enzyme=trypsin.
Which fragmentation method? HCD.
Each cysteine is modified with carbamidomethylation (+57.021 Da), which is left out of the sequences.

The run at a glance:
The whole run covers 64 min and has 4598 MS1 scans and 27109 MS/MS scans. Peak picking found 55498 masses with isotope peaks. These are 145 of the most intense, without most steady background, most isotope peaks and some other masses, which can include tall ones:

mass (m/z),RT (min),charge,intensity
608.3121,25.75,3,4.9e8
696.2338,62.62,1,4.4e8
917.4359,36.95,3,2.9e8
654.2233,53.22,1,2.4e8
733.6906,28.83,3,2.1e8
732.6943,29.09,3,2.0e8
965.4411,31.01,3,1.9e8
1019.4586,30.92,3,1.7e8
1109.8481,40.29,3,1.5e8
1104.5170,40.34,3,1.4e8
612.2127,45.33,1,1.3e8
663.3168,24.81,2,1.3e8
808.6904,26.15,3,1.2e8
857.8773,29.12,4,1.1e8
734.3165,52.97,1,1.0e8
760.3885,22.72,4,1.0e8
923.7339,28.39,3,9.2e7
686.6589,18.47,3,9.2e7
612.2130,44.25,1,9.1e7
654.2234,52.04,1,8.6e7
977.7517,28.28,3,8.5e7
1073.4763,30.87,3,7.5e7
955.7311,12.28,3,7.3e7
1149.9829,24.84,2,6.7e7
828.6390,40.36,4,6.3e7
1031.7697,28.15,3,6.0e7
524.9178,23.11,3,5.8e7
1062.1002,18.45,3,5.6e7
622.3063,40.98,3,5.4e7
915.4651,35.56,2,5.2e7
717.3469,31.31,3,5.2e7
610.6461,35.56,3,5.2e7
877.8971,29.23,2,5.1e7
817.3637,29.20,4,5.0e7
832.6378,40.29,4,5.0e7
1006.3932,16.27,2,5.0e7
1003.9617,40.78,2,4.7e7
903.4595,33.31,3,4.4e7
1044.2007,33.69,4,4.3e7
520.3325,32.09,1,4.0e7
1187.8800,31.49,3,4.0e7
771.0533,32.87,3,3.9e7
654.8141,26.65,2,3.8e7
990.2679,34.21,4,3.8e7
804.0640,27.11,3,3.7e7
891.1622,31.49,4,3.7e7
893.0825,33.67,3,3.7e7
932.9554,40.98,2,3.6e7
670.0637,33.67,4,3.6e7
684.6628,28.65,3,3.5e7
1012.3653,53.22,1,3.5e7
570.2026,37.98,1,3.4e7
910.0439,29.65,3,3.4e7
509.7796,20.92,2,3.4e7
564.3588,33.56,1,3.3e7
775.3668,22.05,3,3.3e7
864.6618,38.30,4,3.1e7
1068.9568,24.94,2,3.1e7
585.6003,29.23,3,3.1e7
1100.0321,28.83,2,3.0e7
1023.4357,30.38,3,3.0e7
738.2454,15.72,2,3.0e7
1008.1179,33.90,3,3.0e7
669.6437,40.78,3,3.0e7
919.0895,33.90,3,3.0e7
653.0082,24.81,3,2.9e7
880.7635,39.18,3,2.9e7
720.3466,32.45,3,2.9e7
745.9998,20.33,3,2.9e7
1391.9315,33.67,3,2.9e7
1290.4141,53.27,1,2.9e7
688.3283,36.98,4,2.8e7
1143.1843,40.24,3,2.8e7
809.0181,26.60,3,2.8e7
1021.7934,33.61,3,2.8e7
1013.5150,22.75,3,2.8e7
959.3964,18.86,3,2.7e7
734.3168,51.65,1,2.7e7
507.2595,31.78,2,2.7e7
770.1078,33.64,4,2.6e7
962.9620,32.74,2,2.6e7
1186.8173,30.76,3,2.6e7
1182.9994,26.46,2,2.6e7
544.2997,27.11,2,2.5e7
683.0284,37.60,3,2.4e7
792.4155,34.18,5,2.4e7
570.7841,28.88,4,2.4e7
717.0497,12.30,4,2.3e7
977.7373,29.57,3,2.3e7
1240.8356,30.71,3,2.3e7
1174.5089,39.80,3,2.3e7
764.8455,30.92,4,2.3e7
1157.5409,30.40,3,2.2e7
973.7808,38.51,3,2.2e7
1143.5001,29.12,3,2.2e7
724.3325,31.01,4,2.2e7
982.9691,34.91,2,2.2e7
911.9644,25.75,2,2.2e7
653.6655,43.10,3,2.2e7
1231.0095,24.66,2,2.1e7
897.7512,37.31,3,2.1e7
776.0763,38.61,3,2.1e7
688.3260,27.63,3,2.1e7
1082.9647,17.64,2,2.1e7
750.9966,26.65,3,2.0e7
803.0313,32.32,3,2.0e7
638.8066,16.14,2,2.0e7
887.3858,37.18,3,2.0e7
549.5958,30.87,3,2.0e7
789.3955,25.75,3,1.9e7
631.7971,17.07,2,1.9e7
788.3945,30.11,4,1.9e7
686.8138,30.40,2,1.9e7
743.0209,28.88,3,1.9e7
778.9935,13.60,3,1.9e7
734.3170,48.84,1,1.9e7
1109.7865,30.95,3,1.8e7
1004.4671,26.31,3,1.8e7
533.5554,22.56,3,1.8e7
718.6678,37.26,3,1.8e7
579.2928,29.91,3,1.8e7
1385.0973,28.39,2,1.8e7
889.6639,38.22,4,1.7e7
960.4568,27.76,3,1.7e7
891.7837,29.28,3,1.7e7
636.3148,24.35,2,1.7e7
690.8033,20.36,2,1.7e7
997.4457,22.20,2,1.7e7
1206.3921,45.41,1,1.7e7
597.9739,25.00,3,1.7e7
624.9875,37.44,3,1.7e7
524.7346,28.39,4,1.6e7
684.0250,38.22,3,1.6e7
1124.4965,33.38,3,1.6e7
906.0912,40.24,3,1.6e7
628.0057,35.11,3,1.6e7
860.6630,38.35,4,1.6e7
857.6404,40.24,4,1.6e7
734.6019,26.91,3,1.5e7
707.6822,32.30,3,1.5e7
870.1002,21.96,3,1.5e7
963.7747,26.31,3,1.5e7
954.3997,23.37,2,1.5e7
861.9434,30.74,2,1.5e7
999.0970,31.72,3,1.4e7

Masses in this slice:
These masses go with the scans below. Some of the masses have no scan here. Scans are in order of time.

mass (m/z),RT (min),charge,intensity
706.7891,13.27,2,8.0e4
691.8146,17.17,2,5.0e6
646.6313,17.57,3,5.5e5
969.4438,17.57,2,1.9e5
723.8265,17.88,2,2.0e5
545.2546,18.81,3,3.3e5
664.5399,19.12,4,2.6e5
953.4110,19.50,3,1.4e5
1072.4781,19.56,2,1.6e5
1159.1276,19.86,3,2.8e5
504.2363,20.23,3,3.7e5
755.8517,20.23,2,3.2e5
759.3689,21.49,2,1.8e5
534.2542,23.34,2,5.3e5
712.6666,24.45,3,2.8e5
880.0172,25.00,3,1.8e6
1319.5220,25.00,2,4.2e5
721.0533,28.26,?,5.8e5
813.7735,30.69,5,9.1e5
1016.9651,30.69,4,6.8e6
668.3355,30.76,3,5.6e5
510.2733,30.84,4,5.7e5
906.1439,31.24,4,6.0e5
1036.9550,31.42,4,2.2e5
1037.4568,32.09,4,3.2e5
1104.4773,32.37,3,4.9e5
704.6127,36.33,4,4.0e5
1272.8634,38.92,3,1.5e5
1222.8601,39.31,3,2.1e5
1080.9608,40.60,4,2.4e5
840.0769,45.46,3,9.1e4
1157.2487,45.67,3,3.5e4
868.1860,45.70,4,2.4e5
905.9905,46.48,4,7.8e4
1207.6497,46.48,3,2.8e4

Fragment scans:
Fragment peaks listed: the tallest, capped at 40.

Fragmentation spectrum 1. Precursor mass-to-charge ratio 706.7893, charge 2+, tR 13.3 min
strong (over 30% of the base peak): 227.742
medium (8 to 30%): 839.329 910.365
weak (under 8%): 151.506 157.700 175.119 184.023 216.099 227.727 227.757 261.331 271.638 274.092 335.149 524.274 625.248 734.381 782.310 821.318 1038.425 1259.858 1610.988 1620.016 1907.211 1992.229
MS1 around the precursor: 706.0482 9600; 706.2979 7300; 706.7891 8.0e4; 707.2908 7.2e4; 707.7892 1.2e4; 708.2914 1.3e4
Marked peaks:
m/z 175.119: y1
m/z 335.149: y2
m/z 782.310: y7
m/z 839.329: y8
m/z 910.365: y9
m/z 1038.425: y10
m/z 821.318: y8-H2O
Proposed sequence: ASESQAGGSSSECR
Reliability: 0.90

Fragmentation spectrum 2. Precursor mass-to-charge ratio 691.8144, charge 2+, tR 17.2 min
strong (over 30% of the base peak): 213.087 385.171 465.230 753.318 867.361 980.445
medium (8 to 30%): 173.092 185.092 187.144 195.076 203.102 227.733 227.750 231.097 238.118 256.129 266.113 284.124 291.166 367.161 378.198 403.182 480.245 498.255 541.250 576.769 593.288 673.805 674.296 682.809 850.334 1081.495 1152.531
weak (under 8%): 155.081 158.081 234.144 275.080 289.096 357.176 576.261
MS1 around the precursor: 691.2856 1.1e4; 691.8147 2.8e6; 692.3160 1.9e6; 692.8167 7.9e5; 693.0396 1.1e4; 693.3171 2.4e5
Marked peaks:
m/z 234.144: y2
m/z 291.166: y3
m/z 378.198: y4
m/z 465.230: y5
m/z 593.288: y6
m/z 753.318: y7
m/z 867.361: y8
m/z 980.445: y9
m/z 1081.495: y10
m/z 541.250: y10++
m/z 1152.531: y11
m/z 576.769: y11++
m/z 231.097: b2
m/z 403.182: b4
m/z 576.261: y6-NH3
m/z 850.334: y8-NH3
m/z 213.087: b2-H2O
m/z 284.124: b3-H2O
m/z 385.171: b4-H2O
m/z 498.255: b5-H2O
m/z 203.102: a2
m/z 682.809: precursor-H2O++
m/z 155.081: TA-H2O internal
m/z 173.092: TA internal
m/z 275.080: NC internal
m/z 289.096: CQ internal
Proposed sequence: ETATLNCQSSGSK
Reliability: 0.90

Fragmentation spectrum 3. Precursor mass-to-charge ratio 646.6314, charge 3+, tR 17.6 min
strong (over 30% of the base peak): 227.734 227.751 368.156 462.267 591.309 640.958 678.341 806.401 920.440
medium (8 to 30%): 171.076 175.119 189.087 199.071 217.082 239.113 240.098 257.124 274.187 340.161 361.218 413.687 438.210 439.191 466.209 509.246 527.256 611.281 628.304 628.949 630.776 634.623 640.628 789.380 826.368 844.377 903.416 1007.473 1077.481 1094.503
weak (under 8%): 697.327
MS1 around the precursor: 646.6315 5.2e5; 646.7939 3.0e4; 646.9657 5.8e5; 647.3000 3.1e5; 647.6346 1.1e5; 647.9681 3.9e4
Marked peaks:
m/z 175.119: y1
m/z 274.187: y2
m/z 361.218: y3
m/z 462.267: y4
m/z 591.309: y5
m/z 678.341: y6
m/z 806.401: y7
m/z 920.440: y8
m/z 1007.473: y9
m/z 1094.503: y10
m/z 257.124: b2
m/z 527.256: b5
m/z 628.304: b6
m/z 844.377: b8
m/z 789.380: y7-NH3
m/z 903.416: y8-NH3
m/z 1077.481: y10-NH3
m/z 239.113: b2-H2O
m/z 240.098: b2-NH3
m/z 368.156: b3-NH3
m/z 438.210: b4-H2O
m/z 439.191: b4-NH3
m/z 509.246: b5-H2O
m/z 611.281: b6-NH3
m/z 697.327: b7-H2O
m/z 826.368: b8-H2O
m/z 640.628: precursor-H2O+++
m/z 640.958: precursor-NH3+++
m/z 171.076: TS-H2O internal
m/z 189.087: TS internal
m/z 199.071: SE-H2O internal
m/z 217.082: SE internal
Proposed sequence: QQQAATSESSNQSETSVR
Reliability: 0.99

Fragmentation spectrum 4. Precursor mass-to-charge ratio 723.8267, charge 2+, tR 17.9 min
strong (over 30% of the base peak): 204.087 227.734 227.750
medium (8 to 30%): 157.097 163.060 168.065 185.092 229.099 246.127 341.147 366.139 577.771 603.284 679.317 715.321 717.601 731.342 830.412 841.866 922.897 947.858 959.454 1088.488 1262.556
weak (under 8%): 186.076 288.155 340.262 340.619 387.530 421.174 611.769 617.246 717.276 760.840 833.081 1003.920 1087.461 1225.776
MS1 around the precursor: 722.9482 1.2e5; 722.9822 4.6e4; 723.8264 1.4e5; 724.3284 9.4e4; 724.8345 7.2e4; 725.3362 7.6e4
Marked peaks:
m/z 603.284: y6
m/z 731.342: y7
m/z 830.412: y8
m/z 959.454: y9
m/z 1088.488: y10
m/z 1262.556: y12
m/z 185.092: b2
m/z 617.246: b6
m/z 341.147: b4-H2O
m/z 157.097: a2
Proposed sequence: SPSSEEVQGENAGR
Reliability: 0.90

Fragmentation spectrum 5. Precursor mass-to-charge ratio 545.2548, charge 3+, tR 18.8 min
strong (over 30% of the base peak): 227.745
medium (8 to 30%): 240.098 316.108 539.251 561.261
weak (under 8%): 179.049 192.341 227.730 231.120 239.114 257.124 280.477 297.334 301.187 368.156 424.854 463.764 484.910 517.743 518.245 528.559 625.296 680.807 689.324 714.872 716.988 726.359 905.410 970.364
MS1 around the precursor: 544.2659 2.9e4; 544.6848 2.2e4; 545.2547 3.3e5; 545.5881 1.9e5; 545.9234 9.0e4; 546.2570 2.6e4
Marked peaks:
m/z 179.049: y1
m/z 316.108: y2
m/z 726.359: y6
m/z 517.743: y9++
m/z 561.261: y10++
m/z 625.296: y11++
m/z 689.324: y12++
m/z 257.124: b2
m/z 680.807: y12-NH3++
m/z 239.114: b2-H2O
m/z 240.098: b2-NH3
m/z 368.156: b3-NH3
m/z 539.251: precursor-H2O+++
Proposed sequence: QQQQSGNHPITVHC
Reliability: 0.99

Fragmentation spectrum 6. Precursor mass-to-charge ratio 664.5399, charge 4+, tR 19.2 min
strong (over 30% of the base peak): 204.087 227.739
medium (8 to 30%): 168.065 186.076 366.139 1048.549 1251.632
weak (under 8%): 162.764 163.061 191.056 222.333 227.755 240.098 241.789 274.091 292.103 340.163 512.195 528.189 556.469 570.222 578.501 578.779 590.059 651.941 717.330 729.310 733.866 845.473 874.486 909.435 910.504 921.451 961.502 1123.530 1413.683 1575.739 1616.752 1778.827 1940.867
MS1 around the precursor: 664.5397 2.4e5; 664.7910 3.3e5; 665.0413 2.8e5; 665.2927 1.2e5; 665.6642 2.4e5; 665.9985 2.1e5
Marked peaks: none
Proposed sequence: no peptide assigned

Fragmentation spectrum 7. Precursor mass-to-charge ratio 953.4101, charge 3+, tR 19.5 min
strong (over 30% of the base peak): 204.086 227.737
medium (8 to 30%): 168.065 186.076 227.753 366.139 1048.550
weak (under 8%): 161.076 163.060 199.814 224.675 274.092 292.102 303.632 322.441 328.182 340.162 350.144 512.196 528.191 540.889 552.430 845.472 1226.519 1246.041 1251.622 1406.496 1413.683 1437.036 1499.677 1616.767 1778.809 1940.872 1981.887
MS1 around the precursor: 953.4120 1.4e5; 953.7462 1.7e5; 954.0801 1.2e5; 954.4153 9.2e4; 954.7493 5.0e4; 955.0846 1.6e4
Marked peaks: none
Proposed sequence: unassigned

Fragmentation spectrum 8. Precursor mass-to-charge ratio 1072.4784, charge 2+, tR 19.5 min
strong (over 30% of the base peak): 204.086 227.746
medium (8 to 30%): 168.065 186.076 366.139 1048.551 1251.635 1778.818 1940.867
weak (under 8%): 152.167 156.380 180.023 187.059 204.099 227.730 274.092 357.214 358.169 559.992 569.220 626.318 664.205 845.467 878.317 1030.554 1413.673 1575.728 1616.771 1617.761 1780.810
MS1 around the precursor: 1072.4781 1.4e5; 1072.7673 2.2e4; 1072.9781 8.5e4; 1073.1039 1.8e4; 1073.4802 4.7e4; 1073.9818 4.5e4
Marked peaks: none
Proposed sequence: unknown

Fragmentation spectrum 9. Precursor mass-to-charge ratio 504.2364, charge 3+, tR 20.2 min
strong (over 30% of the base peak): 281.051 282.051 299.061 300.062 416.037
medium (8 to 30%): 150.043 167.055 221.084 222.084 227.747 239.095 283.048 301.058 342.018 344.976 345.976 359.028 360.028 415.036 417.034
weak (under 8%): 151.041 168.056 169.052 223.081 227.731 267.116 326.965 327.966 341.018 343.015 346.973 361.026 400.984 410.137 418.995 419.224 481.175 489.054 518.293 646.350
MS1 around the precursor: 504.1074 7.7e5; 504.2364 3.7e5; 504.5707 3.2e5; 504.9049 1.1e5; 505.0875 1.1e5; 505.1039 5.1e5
Marked peaks:
m/z 419.224: y4
m/z 518.293: y5
m/z 646.350: y6
m/z 410.137: b3
m/z 481.175: b4
m/z 267.116: a2
Proposed sequence: MYDAQQQQVGTNK
Reliability: 0.90

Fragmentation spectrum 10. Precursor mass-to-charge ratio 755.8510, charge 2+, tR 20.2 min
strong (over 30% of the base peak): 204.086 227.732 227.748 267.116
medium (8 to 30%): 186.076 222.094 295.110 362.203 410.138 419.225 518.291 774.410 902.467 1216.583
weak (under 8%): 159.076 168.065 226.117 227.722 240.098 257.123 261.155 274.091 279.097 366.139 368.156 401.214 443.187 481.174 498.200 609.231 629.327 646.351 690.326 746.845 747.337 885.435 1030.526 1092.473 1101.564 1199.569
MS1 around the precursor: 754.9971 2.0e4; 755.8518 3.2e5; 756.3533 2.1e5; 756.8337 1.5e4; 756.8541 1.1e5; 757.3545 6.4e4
The same neutral mass as scan 9, at another charge and at about the same time. Recurring here: scan 9's b3, b4, y4, y5 and y6.
Marked peaks:
m/z 261.155: y2
m/z 362.203: y3
m/z 419.225: y4
m/z 518.291: y5
m/z 646.351: y6
m/z 774.410: y7
m/z 902.467: y8
m/z 1030.526: y9
m/z 1101.564: y10
m/z 1216.583: y11
m/z 690.326: y12++
m/z 295.110: b2
m/z 410.138: b3
m/z 481.174: b4
m/z 609.231: b5
m/z 1092.473: b9
m/z 401.214: y4-H2O
m/z 629.327: y6-NH3
m/z 885.435: y8-NH3
m/z 1199.569: y11-NH3
m/z 267.116: a2
m/z 746.845: precursor-H2O++
m/z 747.337: precursor-NH3++
m/z 159.076: GT internal
m/z 257.123: QQ internal
m/z 279.097: YD internal
m/z 443.187: DAQQ internal
Proposed sequence: MYDAQQQQVGTNK
Reliability: 0.99

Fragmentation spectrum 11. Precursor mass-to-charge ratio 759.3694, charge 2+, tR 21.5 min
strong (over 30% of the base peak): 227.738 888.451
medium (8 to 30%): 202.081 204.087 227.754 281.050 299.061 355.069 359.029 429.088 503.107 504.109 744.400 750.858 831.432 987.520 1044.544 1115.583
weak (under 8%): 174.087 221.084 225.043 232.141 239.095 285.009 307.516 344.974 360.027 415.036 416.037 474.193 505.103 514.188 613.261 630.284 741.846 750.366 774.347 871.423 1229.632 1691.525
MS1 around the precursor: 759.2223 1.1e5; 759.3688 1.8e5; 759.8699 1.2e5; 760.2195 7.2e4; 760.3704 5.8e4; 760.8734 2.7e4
Marked peaks:
m/z 232.141: y2
m/z 744.400: y7
m/z 831.432: y8
m/z 888.451: y9
m/z 987.520: y10
m/z 1044.544: y11
m/z 1115.583: y12
m/z 1229.632: y13
m/z 202.081: b2
m/z 474.193: b5
m/z 630.284: b7
m/z 774.347: b9
m/z 871.423: y9-NH3
m/z 514.188: b6-NH3
m/z 613.261: b7-NH3
m/z 174.087: a2
m/z 750.366: precursor-H2O++
m/z 750.858: precursor-NH3++
Proposed sequence: NSSNAGVGSPSNTIGR
Reliability: 0.99

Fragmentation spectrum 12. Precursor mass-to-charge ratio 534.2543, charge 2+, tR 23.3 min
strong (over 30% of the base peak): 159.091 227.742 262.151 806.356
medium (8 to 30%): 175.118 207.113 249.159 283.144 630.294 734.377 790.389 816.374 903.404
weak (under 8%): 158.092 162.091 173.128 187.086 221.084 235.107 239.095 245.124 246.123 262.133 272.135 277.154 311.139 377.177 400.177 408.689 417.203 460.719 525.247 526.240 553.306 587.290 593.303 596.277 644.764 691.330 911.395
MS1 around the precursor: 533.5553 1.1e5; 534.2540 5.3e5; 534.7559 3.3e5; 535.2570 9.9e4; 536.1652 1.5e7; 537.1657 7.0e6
Marked peaks:
m/z 175.118: y1
m/z 262.151: y2
m/z 377.177: y3
m/z 417.203: y7++
m/z 460.719: y8++
m/z 235.107: b2
m/z 691.330: b6
m/z 806.356: b7
m/z 158.092: y1-NH3
m/z 245.124: y2-NH3
m/z 630.294: y6-NH3
m/z 816.374: y7-NH3
m/z 408.689: y7-NH3++
m/z 903.404: y8-NH3
m/z 207.113: a2
m/z 525.247: precursor-H2O++
m/z 272.135: RD internal
m/z 159.091: imm(W)
Proposed sequence: FSWGGRDSR
Reliability: 0.85

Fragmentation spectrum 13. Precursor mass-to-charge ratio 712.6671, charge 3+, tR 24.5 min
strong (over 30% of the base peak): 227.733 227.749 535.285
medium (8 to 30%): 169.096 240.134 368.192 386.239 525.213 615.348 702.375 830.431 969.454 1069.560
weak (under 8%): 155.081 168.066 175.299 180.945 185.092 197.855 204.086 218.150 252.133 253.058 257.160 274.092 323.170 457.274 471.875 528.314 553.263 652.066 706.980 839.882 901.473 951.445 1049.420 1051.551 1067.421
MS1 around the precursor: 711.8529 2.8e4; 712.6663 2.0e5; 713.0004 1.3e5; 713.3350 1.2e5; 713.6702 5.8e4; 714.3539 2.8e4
Marked peaks:
m/z 218.150: y2
m/z 386.239: y4
m/z 457.274: y5
m/z 528.314: y6
m/z 615.348: y7
m/z 702.375: y8
m/z 830.431: y9
m/z 901.473: y10
m/z 1069.560: y12
m/z 535.285: y12++
m/z 253.058: b2
m/z 1067.421: b10
m/z 1051.551: y12-H2O
m/z 155.081: b2-H3PO4
m/z 252.133: b3-H3PO4
m/z 323.170: b4-H3PO4
m/z 553.263: b6-H3PO4
m/z 969.454: b10-H3PO4
m/z 1049.420: b10-H2O
m/z 169.096: PA internal
m/z 240.134: PAA internal
m/z 368.192: PAAQ internal
Proposed sequence: AT(+79.97)PATEESTVPAAQSSAAPAAK
Reliability: 0.95

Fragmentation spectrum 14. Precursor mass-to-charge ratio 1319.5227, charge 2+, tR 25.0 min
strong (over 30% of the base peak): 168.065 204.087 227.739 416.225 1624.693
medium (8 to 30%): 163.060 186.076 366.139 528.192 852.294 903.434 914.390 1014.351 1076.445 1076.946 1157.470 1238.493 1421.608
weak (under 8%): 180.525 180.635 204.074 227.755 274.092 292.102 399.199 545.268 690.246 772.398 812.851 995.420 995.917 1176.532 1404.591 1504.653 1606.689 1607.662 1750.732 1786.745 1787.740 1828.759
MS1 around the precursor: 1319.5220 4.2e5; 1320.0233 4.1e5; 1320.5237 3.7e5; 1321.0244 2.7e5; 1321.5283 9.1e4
Marked peaks:
m/z 416.225: y4
m/z 545.268: y5
m/z 772.398: y7
m/z 903.434: y8
m/z 1176.532: y11
m/z 399.199: y4-NH3
m/z 168.065: HexNAc-2H2O oxonium
m/z 186.076: HexNAc-H2O oxonium
m/z 204.087: HexNAc oxonium
m/z 366.139: HexHexNAc oxonium
m/z 528.192: Hex2HexNAc oxonium
m/z 995.420: Y2+Fuc++
m/z 1786.745: Y1+Fuc
m/z 995.917: Y2+Fuc++ isotope
m/z 1787.740: Y1+Fuc isotope
Proposed sequence: M(+15.99)NGTDMNLEPGSR with an N-glycan of about 1200 Da, composition not settled
Reliability: 0.90

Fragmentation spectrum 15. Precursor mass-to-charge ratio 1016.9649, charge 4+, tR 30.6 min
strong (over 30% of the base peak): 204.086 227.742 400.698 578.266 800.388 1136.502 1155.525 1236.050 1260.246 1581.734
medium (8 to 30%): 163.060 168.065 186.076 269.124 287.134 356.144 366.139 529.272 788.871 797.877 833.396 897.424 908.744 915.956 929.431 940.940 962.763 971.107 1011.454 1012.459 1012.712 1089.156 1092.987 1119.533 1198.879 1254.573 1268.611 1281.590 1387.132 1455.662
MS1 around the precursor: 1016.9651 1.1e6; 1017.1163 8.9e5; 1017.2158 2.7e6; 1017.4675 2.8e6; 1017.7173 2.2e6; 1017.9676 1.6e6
Marked peaks:
m/z 529.272: y4
m/z 800.388: y7
m/z 400.698: y7++
m/z 929.431: y8
m/z 1155.525: y10
m/z 578.266: y10++
m/z 1268.611: y11
m/z 1581.734: y14
m/z 1011.454: y18++
m/z 1092.987: y19++
m/z 1136.502: y20++
m/z 1236.050: y22++
m/z 1198.879: y33+++
m/z 1260.246: y35+++
m/z 287.134: b3
m/z 797.877: b16++
m/z 833.396: b17++
m/z 897.424: b18++
m/z 940.940: b19++
m/z 1455.662: b28++
m/z 1089.156: b31+++
m/z 1254.573: b36+++
m/z 269.124: b3-H2O
m/z 788.871: b16-H2O++
m/z 1012.459: precursor-H2O++++
m/z 1012.712: precursor-NH3++++
m/z 356.144: PEE internal
Proposed sequence: ASQPSPPAHEAGYSTLAQSYTSDHPSELPEEPSSPQER
Reliability: 0.90

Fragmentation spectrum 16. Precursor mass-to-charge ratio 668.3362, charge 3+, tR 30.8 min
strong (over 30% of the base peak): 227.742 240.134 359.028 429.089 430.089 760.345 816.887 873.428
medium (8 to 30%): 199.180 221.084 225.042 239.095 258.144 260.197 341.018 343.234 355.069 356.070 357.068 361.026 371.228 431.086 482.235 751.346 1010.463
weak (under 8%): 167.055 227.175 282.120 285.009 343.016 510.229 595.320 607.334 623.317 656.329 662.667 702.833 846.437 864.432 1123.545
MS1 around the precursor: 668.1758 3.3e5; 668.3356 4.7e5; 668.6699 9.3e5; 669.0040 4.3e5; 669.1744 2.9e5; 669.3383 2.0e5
Marked peaks:
m/z 260.197: y2
m/z 751.346: y7
m/z 1010.463: y10
m/z 1123.545: y11
m/z 702.833: y14++
m/z 760.345: y15++
m/z 816.887: y16++
m/z 873.428: y17++
m/z 258.144: b3
m/z 371.228: b4
m/z 864.432: y17-H2O++
m/z 240.134: b3-H2O
m/z 343.234: a4
m/z 282.120: SGH internal
Proposed sequence: GSIILDSGHLSTASSSDDLK
Reliability: 0.90

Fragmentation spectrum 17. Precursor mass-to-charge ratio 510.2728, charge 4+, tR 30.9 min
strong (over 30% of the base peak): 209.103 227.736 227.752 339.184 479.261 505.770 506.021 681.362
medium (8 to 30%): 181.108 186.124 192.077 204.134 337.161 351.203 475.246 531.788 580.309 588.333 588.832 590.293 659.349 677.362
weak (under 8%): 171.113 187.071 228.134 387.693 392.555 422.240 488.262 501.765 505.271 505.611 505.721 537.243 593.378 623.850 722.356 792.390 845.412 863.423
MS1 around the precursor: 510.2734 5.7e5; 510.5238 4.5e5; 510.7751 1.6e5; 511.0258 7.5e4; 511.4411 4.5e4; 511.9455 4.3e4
Marked peaks:
m/z 204.134: y2
m/z 351.203: y3
m/z 422.240: y4
m/z 479.261: y5
m/z 580.309: y6
m/z 677.362: y7
m/z 339.184: y7++
m/z 792.390: y8
m/z 863.423: y9
m/z 209.103: b2
m/z 337.161: b3
m/z 537.243: b5
m/z 722.356: b7
m/z 475.246: b9++
m/z 531.788: b10++
m/z 588.333: b11++
m/z 392.555: b11+++
m/z 623.850: b12++
m/z 681.362: b13++
m/z 186.124: y2-H2O
m/z 659.349: y7-H2O
m/z 387.693: y8-H2O++
m/z 845.412: y9-H2O
m/z 181.108: a2
m/z 505.770: precursor-H2O++++
m/z 506.021: precursor-NH3++++
m/z 187.071: EG internal
m/z 228.134: VQ internal
m/z 588.832: b11++ isotope
Proposed sequence: AHQAEGKVQLLADPTGAFGK
Reliability: 0.99

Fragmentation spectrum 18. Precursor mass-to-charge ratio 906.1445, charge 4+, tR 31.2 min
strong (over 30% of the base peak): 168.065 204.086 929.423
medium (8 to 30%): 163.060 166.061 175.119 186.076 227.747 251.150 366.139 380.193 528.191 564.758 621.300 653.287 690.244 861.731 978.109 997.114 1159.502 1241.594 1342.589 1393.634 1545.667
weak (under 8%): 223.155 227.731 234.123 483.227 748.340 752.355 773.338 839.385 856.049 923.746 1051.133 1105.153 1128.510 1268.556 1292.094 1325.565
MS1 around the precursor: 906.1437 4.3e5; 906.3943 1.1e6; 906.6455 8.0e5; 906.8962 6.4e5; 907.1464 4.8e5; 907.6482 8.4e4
Marked peaks:
m/z 175.119: y1
m/z 653.287: y5
m/z 752.355: y6
m/z 839.385: y7
m/z 1342.589: y11
m/z 251.150: b2
m/z 380.193: b3
m/z 483.227: b8++
m/z 1128.510: b9
m/z 564.758: b9++
m/z 1241.594: b10
m/z 621.300: b10++
m/z 1325.565: y11-NH3
m/z 223.155: a2
m/z 168.065: HexNAc-2H2O oxonium
m/z 186.076: HexNAc-H2O oxonium
m/z 204.086: HexNAc oxonium
m/z 366.139: HexHexNAc oxonium
m/z 528.191: Hex2HexNAc oxonium
m/z 861.731: Y0+++
m/z 929.423: Y1+++
m/z 978.109: Y1+Fuc+++
m/z 997.114: Y2+++
m/z 1051.133: Y3+++
m/z 1105.153: Y4+++
m/z 1292.094: Y0++
m/z 1393.634: Y1++
Proposed sequence: IHESYPTHYLPYN(+1038.38)ESVSFEDR
Reliability: 0.90

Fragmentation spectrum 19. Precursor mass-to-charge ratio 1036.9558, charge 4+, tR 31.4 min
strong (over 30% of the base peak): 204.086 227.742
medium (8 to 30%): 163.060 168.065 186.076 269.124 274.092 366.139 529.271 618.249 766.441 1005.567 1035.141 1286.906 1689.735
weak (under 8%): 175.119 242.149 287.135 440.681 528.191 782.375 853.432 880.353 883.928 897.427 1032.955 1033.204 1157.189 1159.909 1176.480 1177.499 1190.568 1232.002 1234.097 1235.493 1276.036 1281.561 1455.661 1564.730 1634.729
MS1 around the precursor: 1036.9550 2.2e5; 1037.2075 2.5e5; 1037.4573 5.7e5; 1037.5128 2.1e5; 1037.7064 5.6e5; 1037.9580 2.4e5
Marked peaks:
m/z 175.119: y1
m/z 529.271: y4
m/z 880.353: y7
m/z 440.681: y7++
m/z 1235.493: y10
m/z 618.249: y10++
m/z 1176.480: y20++
m/z 1276.036: y22++
m/z 1286.906: y35+++
m/z 287.135: b3
m/z 897.427: b18++
m/z 1455.661: b28++
m/z 782.375: y7-H3PO4
m/z 1232.002: y21-NH3++
m/z 269.124: b3-H2O
Proposed sequence: ASQPSPPAHEAGYSTLAQSYTSDHPSELPEEPSS(+79.97)PQER
Reliability: 0.50
Other candidates: ASQPSPPAHEAGYSTLAQSYTSDHPSELPEEPS(+79.97)SPQER - 0.10
The doubt is over which residue is modified.

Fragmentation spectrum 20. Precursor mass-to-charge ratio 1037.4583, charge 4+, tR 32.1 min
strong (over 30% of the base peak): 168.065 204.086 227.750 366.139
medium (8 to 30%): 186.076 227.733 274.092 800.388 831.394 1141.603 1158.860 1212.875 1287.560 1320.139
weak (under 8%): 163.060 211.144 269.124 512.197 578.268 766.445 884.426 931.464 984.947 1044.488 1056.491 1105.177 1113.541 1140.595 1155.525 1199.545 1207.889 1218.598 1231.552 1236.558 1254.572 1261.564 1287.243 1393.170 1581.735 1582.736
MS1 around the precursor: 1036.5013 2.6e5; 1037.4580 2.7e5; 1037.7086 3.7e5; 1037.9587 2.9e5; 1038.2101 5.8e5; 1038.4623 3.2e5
Marked peaks:
m/z 800.388: y7
m/z 1155.525: y10
m/z 578.268: y10++
m/z 1581.735: y14
m/z 269.124: b3-H2O
m/z 1582.736: y14 isotope
Proposed sequence: ASQPS(+79.97)PPAHEAGYSTLAQSYTSDHPSELPEEPSSPQER via the M+2 peak
Reliability: 0.15
Other candidates: ASQPSPPAHEAGY(+79.97)STLAQSYTSDHPSELPEEPSSPQER via the M+2 peak - 0.10; ASQPSPPAHEAGYSTLAQSY(+79.97)TSDHPSELPEEPSSPQER via the M+2 peak - 0.10; ASQPSPPAHEAGYSTLAQS(+79.97)YTSDHPSELPEEPSSPQER via the M+2 peak - 0.05
The doubt is over which residue is modified.

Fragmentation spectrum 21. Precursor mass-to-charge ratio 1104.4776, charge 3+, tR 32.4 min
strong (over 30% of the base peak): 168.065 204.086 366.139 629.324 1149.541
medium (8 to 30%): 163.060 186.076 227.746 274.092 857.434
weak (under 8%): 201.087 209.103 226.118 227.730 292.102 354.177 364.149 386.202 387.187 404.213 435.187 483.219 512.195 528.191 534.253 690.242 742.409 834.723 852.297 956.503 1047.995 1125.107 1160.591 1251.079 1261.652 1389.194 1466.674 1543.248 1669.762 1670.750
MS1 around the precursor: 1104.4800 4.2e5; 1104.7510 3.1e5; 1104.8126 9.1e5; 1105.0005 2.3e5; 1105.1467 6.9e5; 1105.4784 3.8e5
Marked peaks:
m/z 404.213: y3
m/z 629.324: y5
m/z 742.409: y6
m/z 857.434: y7
m/z 956.503: y8
m/z 1160.591: y10
m/z 201.087: b2
m/z 364.149: b3
m/z 435.187: b4
m/z 534.253: b5
m/z 1466.674: b14
m/z 386.202: y3-H2O
m/z 387.187: y3-NH3
m/z 168.065: HexNAc-2H2O oxonium
m/z 186.076: HexNAc-H2O oxonium
m/z 204.086: HexNAc oxonium
m/z 366.139: HexHexNAc oxonium
m/z 528.191: Hex2HexNAc oxonium
m/z 1047.995: Y0++
m/z 1149.541: Y1++
m/z 1251.079: Y2++
m/z 226.118: PQ internal
m/z 354.177: PQQ internal
m/z 483.219: PQQE internal
Proposed sequence: AEYAVANDTGFVDIPQQEK plus an N-glycan near 1216 Da; its composition is open
Reliability: 0.90

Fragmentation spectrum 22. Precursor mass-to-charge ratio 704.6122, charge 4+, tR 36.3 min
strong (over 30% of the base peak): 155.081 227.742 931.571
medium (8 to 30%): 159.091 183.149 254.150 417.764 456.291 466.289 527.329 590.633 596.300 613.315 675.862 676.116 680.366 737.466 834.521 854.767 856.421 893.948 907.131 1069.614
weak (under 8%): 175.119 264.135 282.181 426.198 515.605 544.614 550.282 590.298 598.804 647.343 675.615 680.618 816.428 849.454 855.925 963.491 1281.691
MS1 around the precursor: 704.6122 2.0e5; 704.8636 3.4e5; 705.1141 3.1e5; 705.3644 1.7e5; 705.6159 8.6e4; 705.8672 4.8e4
Marked peaks:
m/z 175.119: y1
m/z 456.291: y4
m/z 527.329: y5
m/z 737.466: y7
m/z 834.521: y8
m/z 417.764: y8++
m/z 931.571: y9
m/z 466.289: y9++
m/z 854.767: y24+++
m/z 155.081: b2
m/z 254.150: b3
m/z 426.198: b5
m/z 550.282: b11++
m/z 598.804: b12++
m/z 590.298: b12-NH3++
m/z 893.948: b18-H3PO4++
m/z 282.181: PIA internal
Proposed sequence: PGVGDVSRPFSPPIHSSS(+79.97)PPPIAPLAR
Reliability: 0.45
Other candidates: PGVGDVSRPFSPPIHS(+79.97)SSPPPIAPLAR - 0.30; PGVGDVSRPFSPPIHSS(+79.97)SPPPIAPLAR - 0.15
The doubt is over which residue is modified.

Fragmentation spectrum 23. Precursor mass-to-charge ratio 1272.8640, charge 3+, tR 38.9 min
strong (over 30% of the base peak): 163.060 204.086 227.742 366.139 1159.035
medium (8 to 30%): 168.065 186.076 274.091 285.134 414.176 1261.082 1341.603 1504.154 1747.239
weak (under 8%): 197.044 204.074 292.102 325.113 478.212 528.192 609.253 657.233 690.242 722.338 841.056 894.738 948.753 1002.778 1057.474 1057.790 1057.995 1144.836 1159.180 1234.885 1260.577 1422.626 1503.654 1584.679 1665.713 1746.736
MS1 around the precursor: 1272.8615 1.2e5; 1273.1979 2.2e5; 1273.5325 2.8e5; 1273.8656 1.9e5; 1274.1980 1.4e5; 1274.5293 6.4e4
Marked peaks:
m/z 478.212: y4
m/z 609.253: y5
m/z 722.338: y6
m/z 285.134: b2
m/z 414.176: b3
m/z 168.065: HexNAc-2H2O oxonium
m/z 186.076: HexNAc-H2O oxonium
m/z 204.086: HexNAc oxonium
m/z 366.139: HexHexNAc oxonium
m/z 528.192: Hex2HexNAc oxonium
m/z 894.738: Y3+++
m/z 948.753: Y4+++
m/z 1002.778: Y5+++
m/z 1159.035: Y1++
m/z 1260.577: Y2++
m/z 1341.603: Y3++
m/z 1422.626: Y4++
m/z 1503.654: Y5++
m/z 1261.082: Y2++ isotope
m/z 1504.154: Y5++ isotope
Proposed sequence: FHEPGIFNYSSLLMSEDK plus an N-glycan near 1703 Da; its composition is open
Reliability: 0.90

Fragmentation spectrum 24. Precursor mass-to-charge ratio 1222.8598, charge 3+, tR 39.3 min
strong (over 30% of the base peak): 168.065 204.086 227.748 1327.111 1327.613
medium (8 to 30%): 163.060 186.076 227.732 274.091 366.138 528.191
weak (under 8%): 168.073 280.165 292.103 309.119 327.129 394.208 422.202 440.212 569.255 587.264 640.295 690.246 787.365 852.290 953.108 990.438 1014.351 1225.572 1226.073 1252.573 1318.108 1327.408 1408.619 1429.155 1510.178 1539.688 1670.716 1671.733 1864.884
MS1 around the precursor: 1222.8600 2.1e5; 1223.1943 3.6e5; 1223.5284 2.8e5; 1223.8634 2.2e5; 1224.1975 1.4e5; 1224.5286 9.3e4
Marked peaks: none
Proposed sequence: unknown

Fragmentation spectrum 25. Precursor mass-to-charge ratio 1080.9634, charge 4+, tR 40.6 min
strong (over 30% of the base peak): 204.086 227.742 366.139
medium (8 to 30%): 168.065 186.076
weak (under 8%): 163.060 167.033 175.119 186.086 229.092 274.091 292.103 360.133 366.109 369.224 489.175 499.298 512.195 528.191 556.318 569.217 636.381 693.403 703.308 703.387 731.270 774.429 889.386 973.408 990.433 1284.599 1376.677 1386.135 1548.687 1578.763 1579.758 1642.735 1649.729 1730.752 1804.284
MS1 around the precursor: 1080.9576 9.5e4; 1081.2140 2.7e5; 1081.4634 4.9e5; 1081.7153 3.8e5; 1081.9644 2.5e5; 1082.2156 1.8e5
Marked peaks:
m/z 175.119: y1
m/z 499.298: y4
m/z 556.318: y5
m/z 703.387: y6
m/z 774.429: y7
m/z 229.092: b2
m/z 360.133: b3
m/z 489.175: b4
m/z 703.308: b6
m/z 889.386: b7
m/z 990.433: b8
m/z 973.408: b8-NH3
m/z 168.065: HexNAc-2H2O oxonium
m/z 186.076: HexNAc-H2O oxonium
m/z 204.086: HexNAc oxonium
m/z 366.139: HexHexNAc oxonium
m/z 512.195: HexHexNAcFuc oxonium
m/z 528.191: Hex2HexNAc oxonium
m/z 1284.599: Y1++
m/z 1386.135: Y2++
m/z 186.086: NA internal
Proposed sequence: NNMEITWTPMNATSAFGPNLR with an N-glycan of about 1956 Da, composition not settled
Reliability: 0.90

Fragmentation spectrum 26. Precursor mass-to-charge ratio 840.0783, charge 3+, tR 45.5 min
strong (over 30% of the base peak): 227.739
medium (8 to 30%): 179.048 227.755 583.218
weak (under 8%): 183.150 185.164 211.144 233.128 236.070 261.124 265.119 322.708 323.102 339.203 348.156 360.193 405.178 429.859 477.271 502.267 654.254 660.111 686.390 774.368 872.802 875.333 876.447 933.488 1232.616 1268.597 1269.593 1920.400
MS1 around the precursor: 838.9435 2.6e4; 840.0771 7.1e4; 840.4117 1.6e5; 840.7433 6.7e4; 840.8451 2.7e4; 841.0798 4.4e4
Marked peaks:
m/z 179.048: y1
m/z 236.070: y2
m/z 323.102: y3
m/z 583.218: y5
m/z 654.254: y6
m/z 1268.597: y11
m/z 265.119: b2
m/z 477.271: b4
m/z 360.193: b3-H2O
m/z 1232.616: b13-H2O
m/z 339.203: PLQ internal
m/z 348.156: PYS internal
m/z 405.178: PYSG internal
m/z 502.267: PLQY internal
m/z 686.390: PLQYLA internal
m/z 1269.593: y11 isotope
Proposed sequence: YTIVVSATASDAAPLQYLAPYSGC
Reliability: 0.90

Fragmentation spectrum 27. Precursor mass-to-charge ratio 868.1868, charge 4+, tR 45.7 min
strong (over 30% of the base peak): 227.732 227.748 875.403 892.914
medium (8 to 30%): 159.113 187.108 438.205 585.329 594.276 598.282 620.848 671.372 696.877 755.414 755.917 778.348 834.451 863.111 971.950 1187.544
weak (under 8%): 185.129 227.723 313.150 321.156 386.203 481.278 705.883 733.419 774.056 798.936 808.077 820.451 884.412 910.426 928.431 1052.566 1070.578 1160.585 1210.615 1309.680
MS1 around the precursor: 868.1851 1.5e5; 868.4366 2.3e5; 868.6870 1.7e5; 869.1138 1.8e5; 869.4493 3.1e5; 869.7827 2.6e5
Marked peaks:
m/z 778.348: y7
m/z 875.403: y8
m/z 438.205: y8++
m/z 1187.544: y11
m/z 594.276: y11++
m/z 892.914: y18++
m/z 928.431: y19++
m/z 971.950: y20++
m/z 187.108: b2
m/z 386.203: b5
m/z 1070.578: b12
m/z 481.278: b6-H2O
m/z 1052.566: b12-H2O
m/z 159.113: a2
m/z 313.150: PSQ internal
Proposed sequence: SVAGALSQTLAAVATSVSAPGPSSATPSQPPATCSSR
Reliability: 0.90
Another precursor seems to contribute: LATPTYGDLNHLVSATMSGVTTSLR [z=3] - b2 185.129, y7 733.419, y8 820.451, y12 1210.615, y13 1309.680

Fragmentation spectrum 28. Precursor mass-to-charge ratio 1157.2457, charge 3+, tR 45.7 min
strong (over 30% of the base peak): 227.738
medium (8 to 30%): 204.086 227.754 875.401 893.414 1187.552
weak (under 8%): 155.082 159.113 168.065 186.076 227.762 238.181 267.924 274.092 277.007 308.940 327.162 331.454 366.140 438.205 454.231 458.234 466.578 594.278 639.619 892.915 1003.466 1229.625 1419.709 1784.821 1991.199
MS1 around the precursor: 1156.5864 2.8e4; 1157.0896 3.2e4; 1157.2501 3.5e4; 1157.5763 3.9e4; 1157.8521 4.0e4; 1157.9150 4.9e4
The same neutral mass as scan 27, in a different charge state and at about the same time. Shared peaks include that scan's y8, y8++, y11, y11++ and y18++.
Marked peaks:
m/z 875.401: y8
m/z 438.205: y8++
m/z 1003.466: y9
m/z 1187.552: y11
m/z 594.278: y11++
m/z 1784.821: y18
m/z 892.915: y18++
m/z 159.113: a2
m/z 893.414: y18++ isotope
Proposed sequence: SVAGALSQTLAAVATSVSAPGPSSATPSQPPATCSSR
Reliability: 0.60

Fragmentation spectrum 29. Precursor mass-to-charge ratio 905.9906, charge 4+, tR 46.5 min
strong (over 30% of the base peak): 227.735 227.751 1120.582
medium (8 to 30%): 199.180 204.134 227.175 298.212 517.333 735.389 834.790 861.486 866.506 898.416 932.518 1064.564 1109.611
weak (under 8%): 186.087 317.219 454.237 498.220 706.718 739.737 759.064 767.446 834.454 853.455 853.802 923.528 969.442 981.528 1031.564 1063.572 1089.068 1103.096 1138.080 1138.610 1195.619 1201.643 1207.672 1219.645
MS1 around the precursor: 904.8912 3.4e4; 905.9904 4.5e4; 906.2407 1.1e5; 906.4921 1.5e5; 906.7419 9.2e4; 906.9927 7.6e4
Marked peaks:
m/z 204.134: y2
m/z 317.219: y3
m/z 517.333: y5
m/z 861.486: y8
m/z 932.518: y9
m/z 1063.572: y10
m/z 1120.582: y11
m/z 1219.645: y12
m/z 227.175: b2
m/z 298.212: b3
m/z 1195.619: b12
m/z 981.528: b19++
m/z 1201.643: b24++
m/z 199.180: a2
m/z 454.237: PNNK internal
m/z 498.220: PVADD internal
Proposed sequence: LIAPVADDETAVPNNKITVVGVGQVGMACAISILGK
Reliability: 0.90

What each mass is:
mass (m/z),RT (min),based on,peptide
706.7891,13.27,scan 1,ASESQAGGSSSECR
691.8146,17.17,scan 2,ETATLNCQSSGSK
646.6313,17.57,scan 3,QQQAATSESSNQSETSVR
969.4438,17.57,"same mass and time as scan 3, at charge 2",QQQAATSESSNQSETSVR
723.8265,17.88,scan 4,SPSSEEVQGENAGR
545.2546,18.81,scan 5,QQQQSGNHPITVHC
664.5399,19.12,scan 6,unassigned
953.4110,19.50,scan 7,unassigned
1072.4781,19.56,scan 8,unassigned
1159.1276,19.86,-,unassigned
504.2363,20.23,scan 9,MYDAQQQQVGTNK
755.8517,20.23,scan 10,MYDAQQQQVGTNK
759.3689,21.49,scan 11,NSSNAGVGSPSNTIGR
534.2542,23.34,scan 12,FSWGGRDSR
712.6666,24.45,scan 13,AT(+79.97)PATEESTVPAAQSSAAPAAK
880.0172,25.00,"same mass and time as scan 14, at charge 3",M(+15.99)NGTDMNLEPGSR carrying about 1200 Da of N-glycan of unsettled composition
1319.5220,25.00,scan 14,M(+15.99)NGTDMNLEPGSR plus an N-glycan near 1200 Da; its composition is open
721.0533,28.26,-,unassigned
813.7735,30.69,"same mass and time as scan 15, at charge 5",ASQPSPPAHEAGYSTLAQSYTSDHPSELPEEPSSPQER
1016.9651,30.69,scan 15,ASQPSPPAHEAGYSTLAQSYTSDHPSELPEEPSSPQER
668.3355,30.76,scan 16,GSIILDSGHLSTASSSDDLK
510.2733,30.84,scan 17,AHQAEGKVQLLADPTGAFGK
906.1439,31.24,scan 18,IHESYPTHYLPYN(+1038.38)ESVSFEDR
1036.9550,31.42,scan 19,ASQPSPPAHEAGYSTLAQSYTSDHPSELPEEPSS(+79.97)PQER (only a guess)
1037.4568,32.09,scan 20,ASQPS(+79.97)PPAHEAGYSTLAQSYTSDHPSELPEEPSSPQER via the M+2 peak (only a guess)
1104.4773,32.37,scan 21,"AEYAVANDTGFVDIPQQEK with an N-glycan of about 1216 Da, composition not settled"
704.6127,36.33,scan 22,PGVGDVSRPFSPPIHSSS(+79.97)PPPIAPLAR (site uncertain)
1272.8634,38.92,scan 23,"FHEPGIFNYSSLLMSEDK with an N-glycan of about 1703 Da, composition not settled"
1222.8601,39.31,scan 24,unassigned
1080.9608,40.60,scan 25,"NNMEITWTPMNATSAFGPNLR, glycosylated (about 1956 Da of glycan, composition uncertain)"
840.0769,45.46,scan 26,YTIVVSATASDAAPLQYLAPYSGC
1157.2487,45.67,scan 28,SVAGALSQTLAAVATSVSAPGPSSATPSQPPATCSSR (uncertain)
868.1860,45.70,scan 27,SVAGALSQTLAAVATSVSAPGPSSATPSQPPATCSSR
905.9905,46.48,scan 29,LIAPVADDETAVPNNKITVVGVGQVGMACAISILGK
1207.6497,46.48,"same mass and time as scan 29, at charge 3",LIAPVADDETAVPNNKITVVGVGQVGMACAISILGK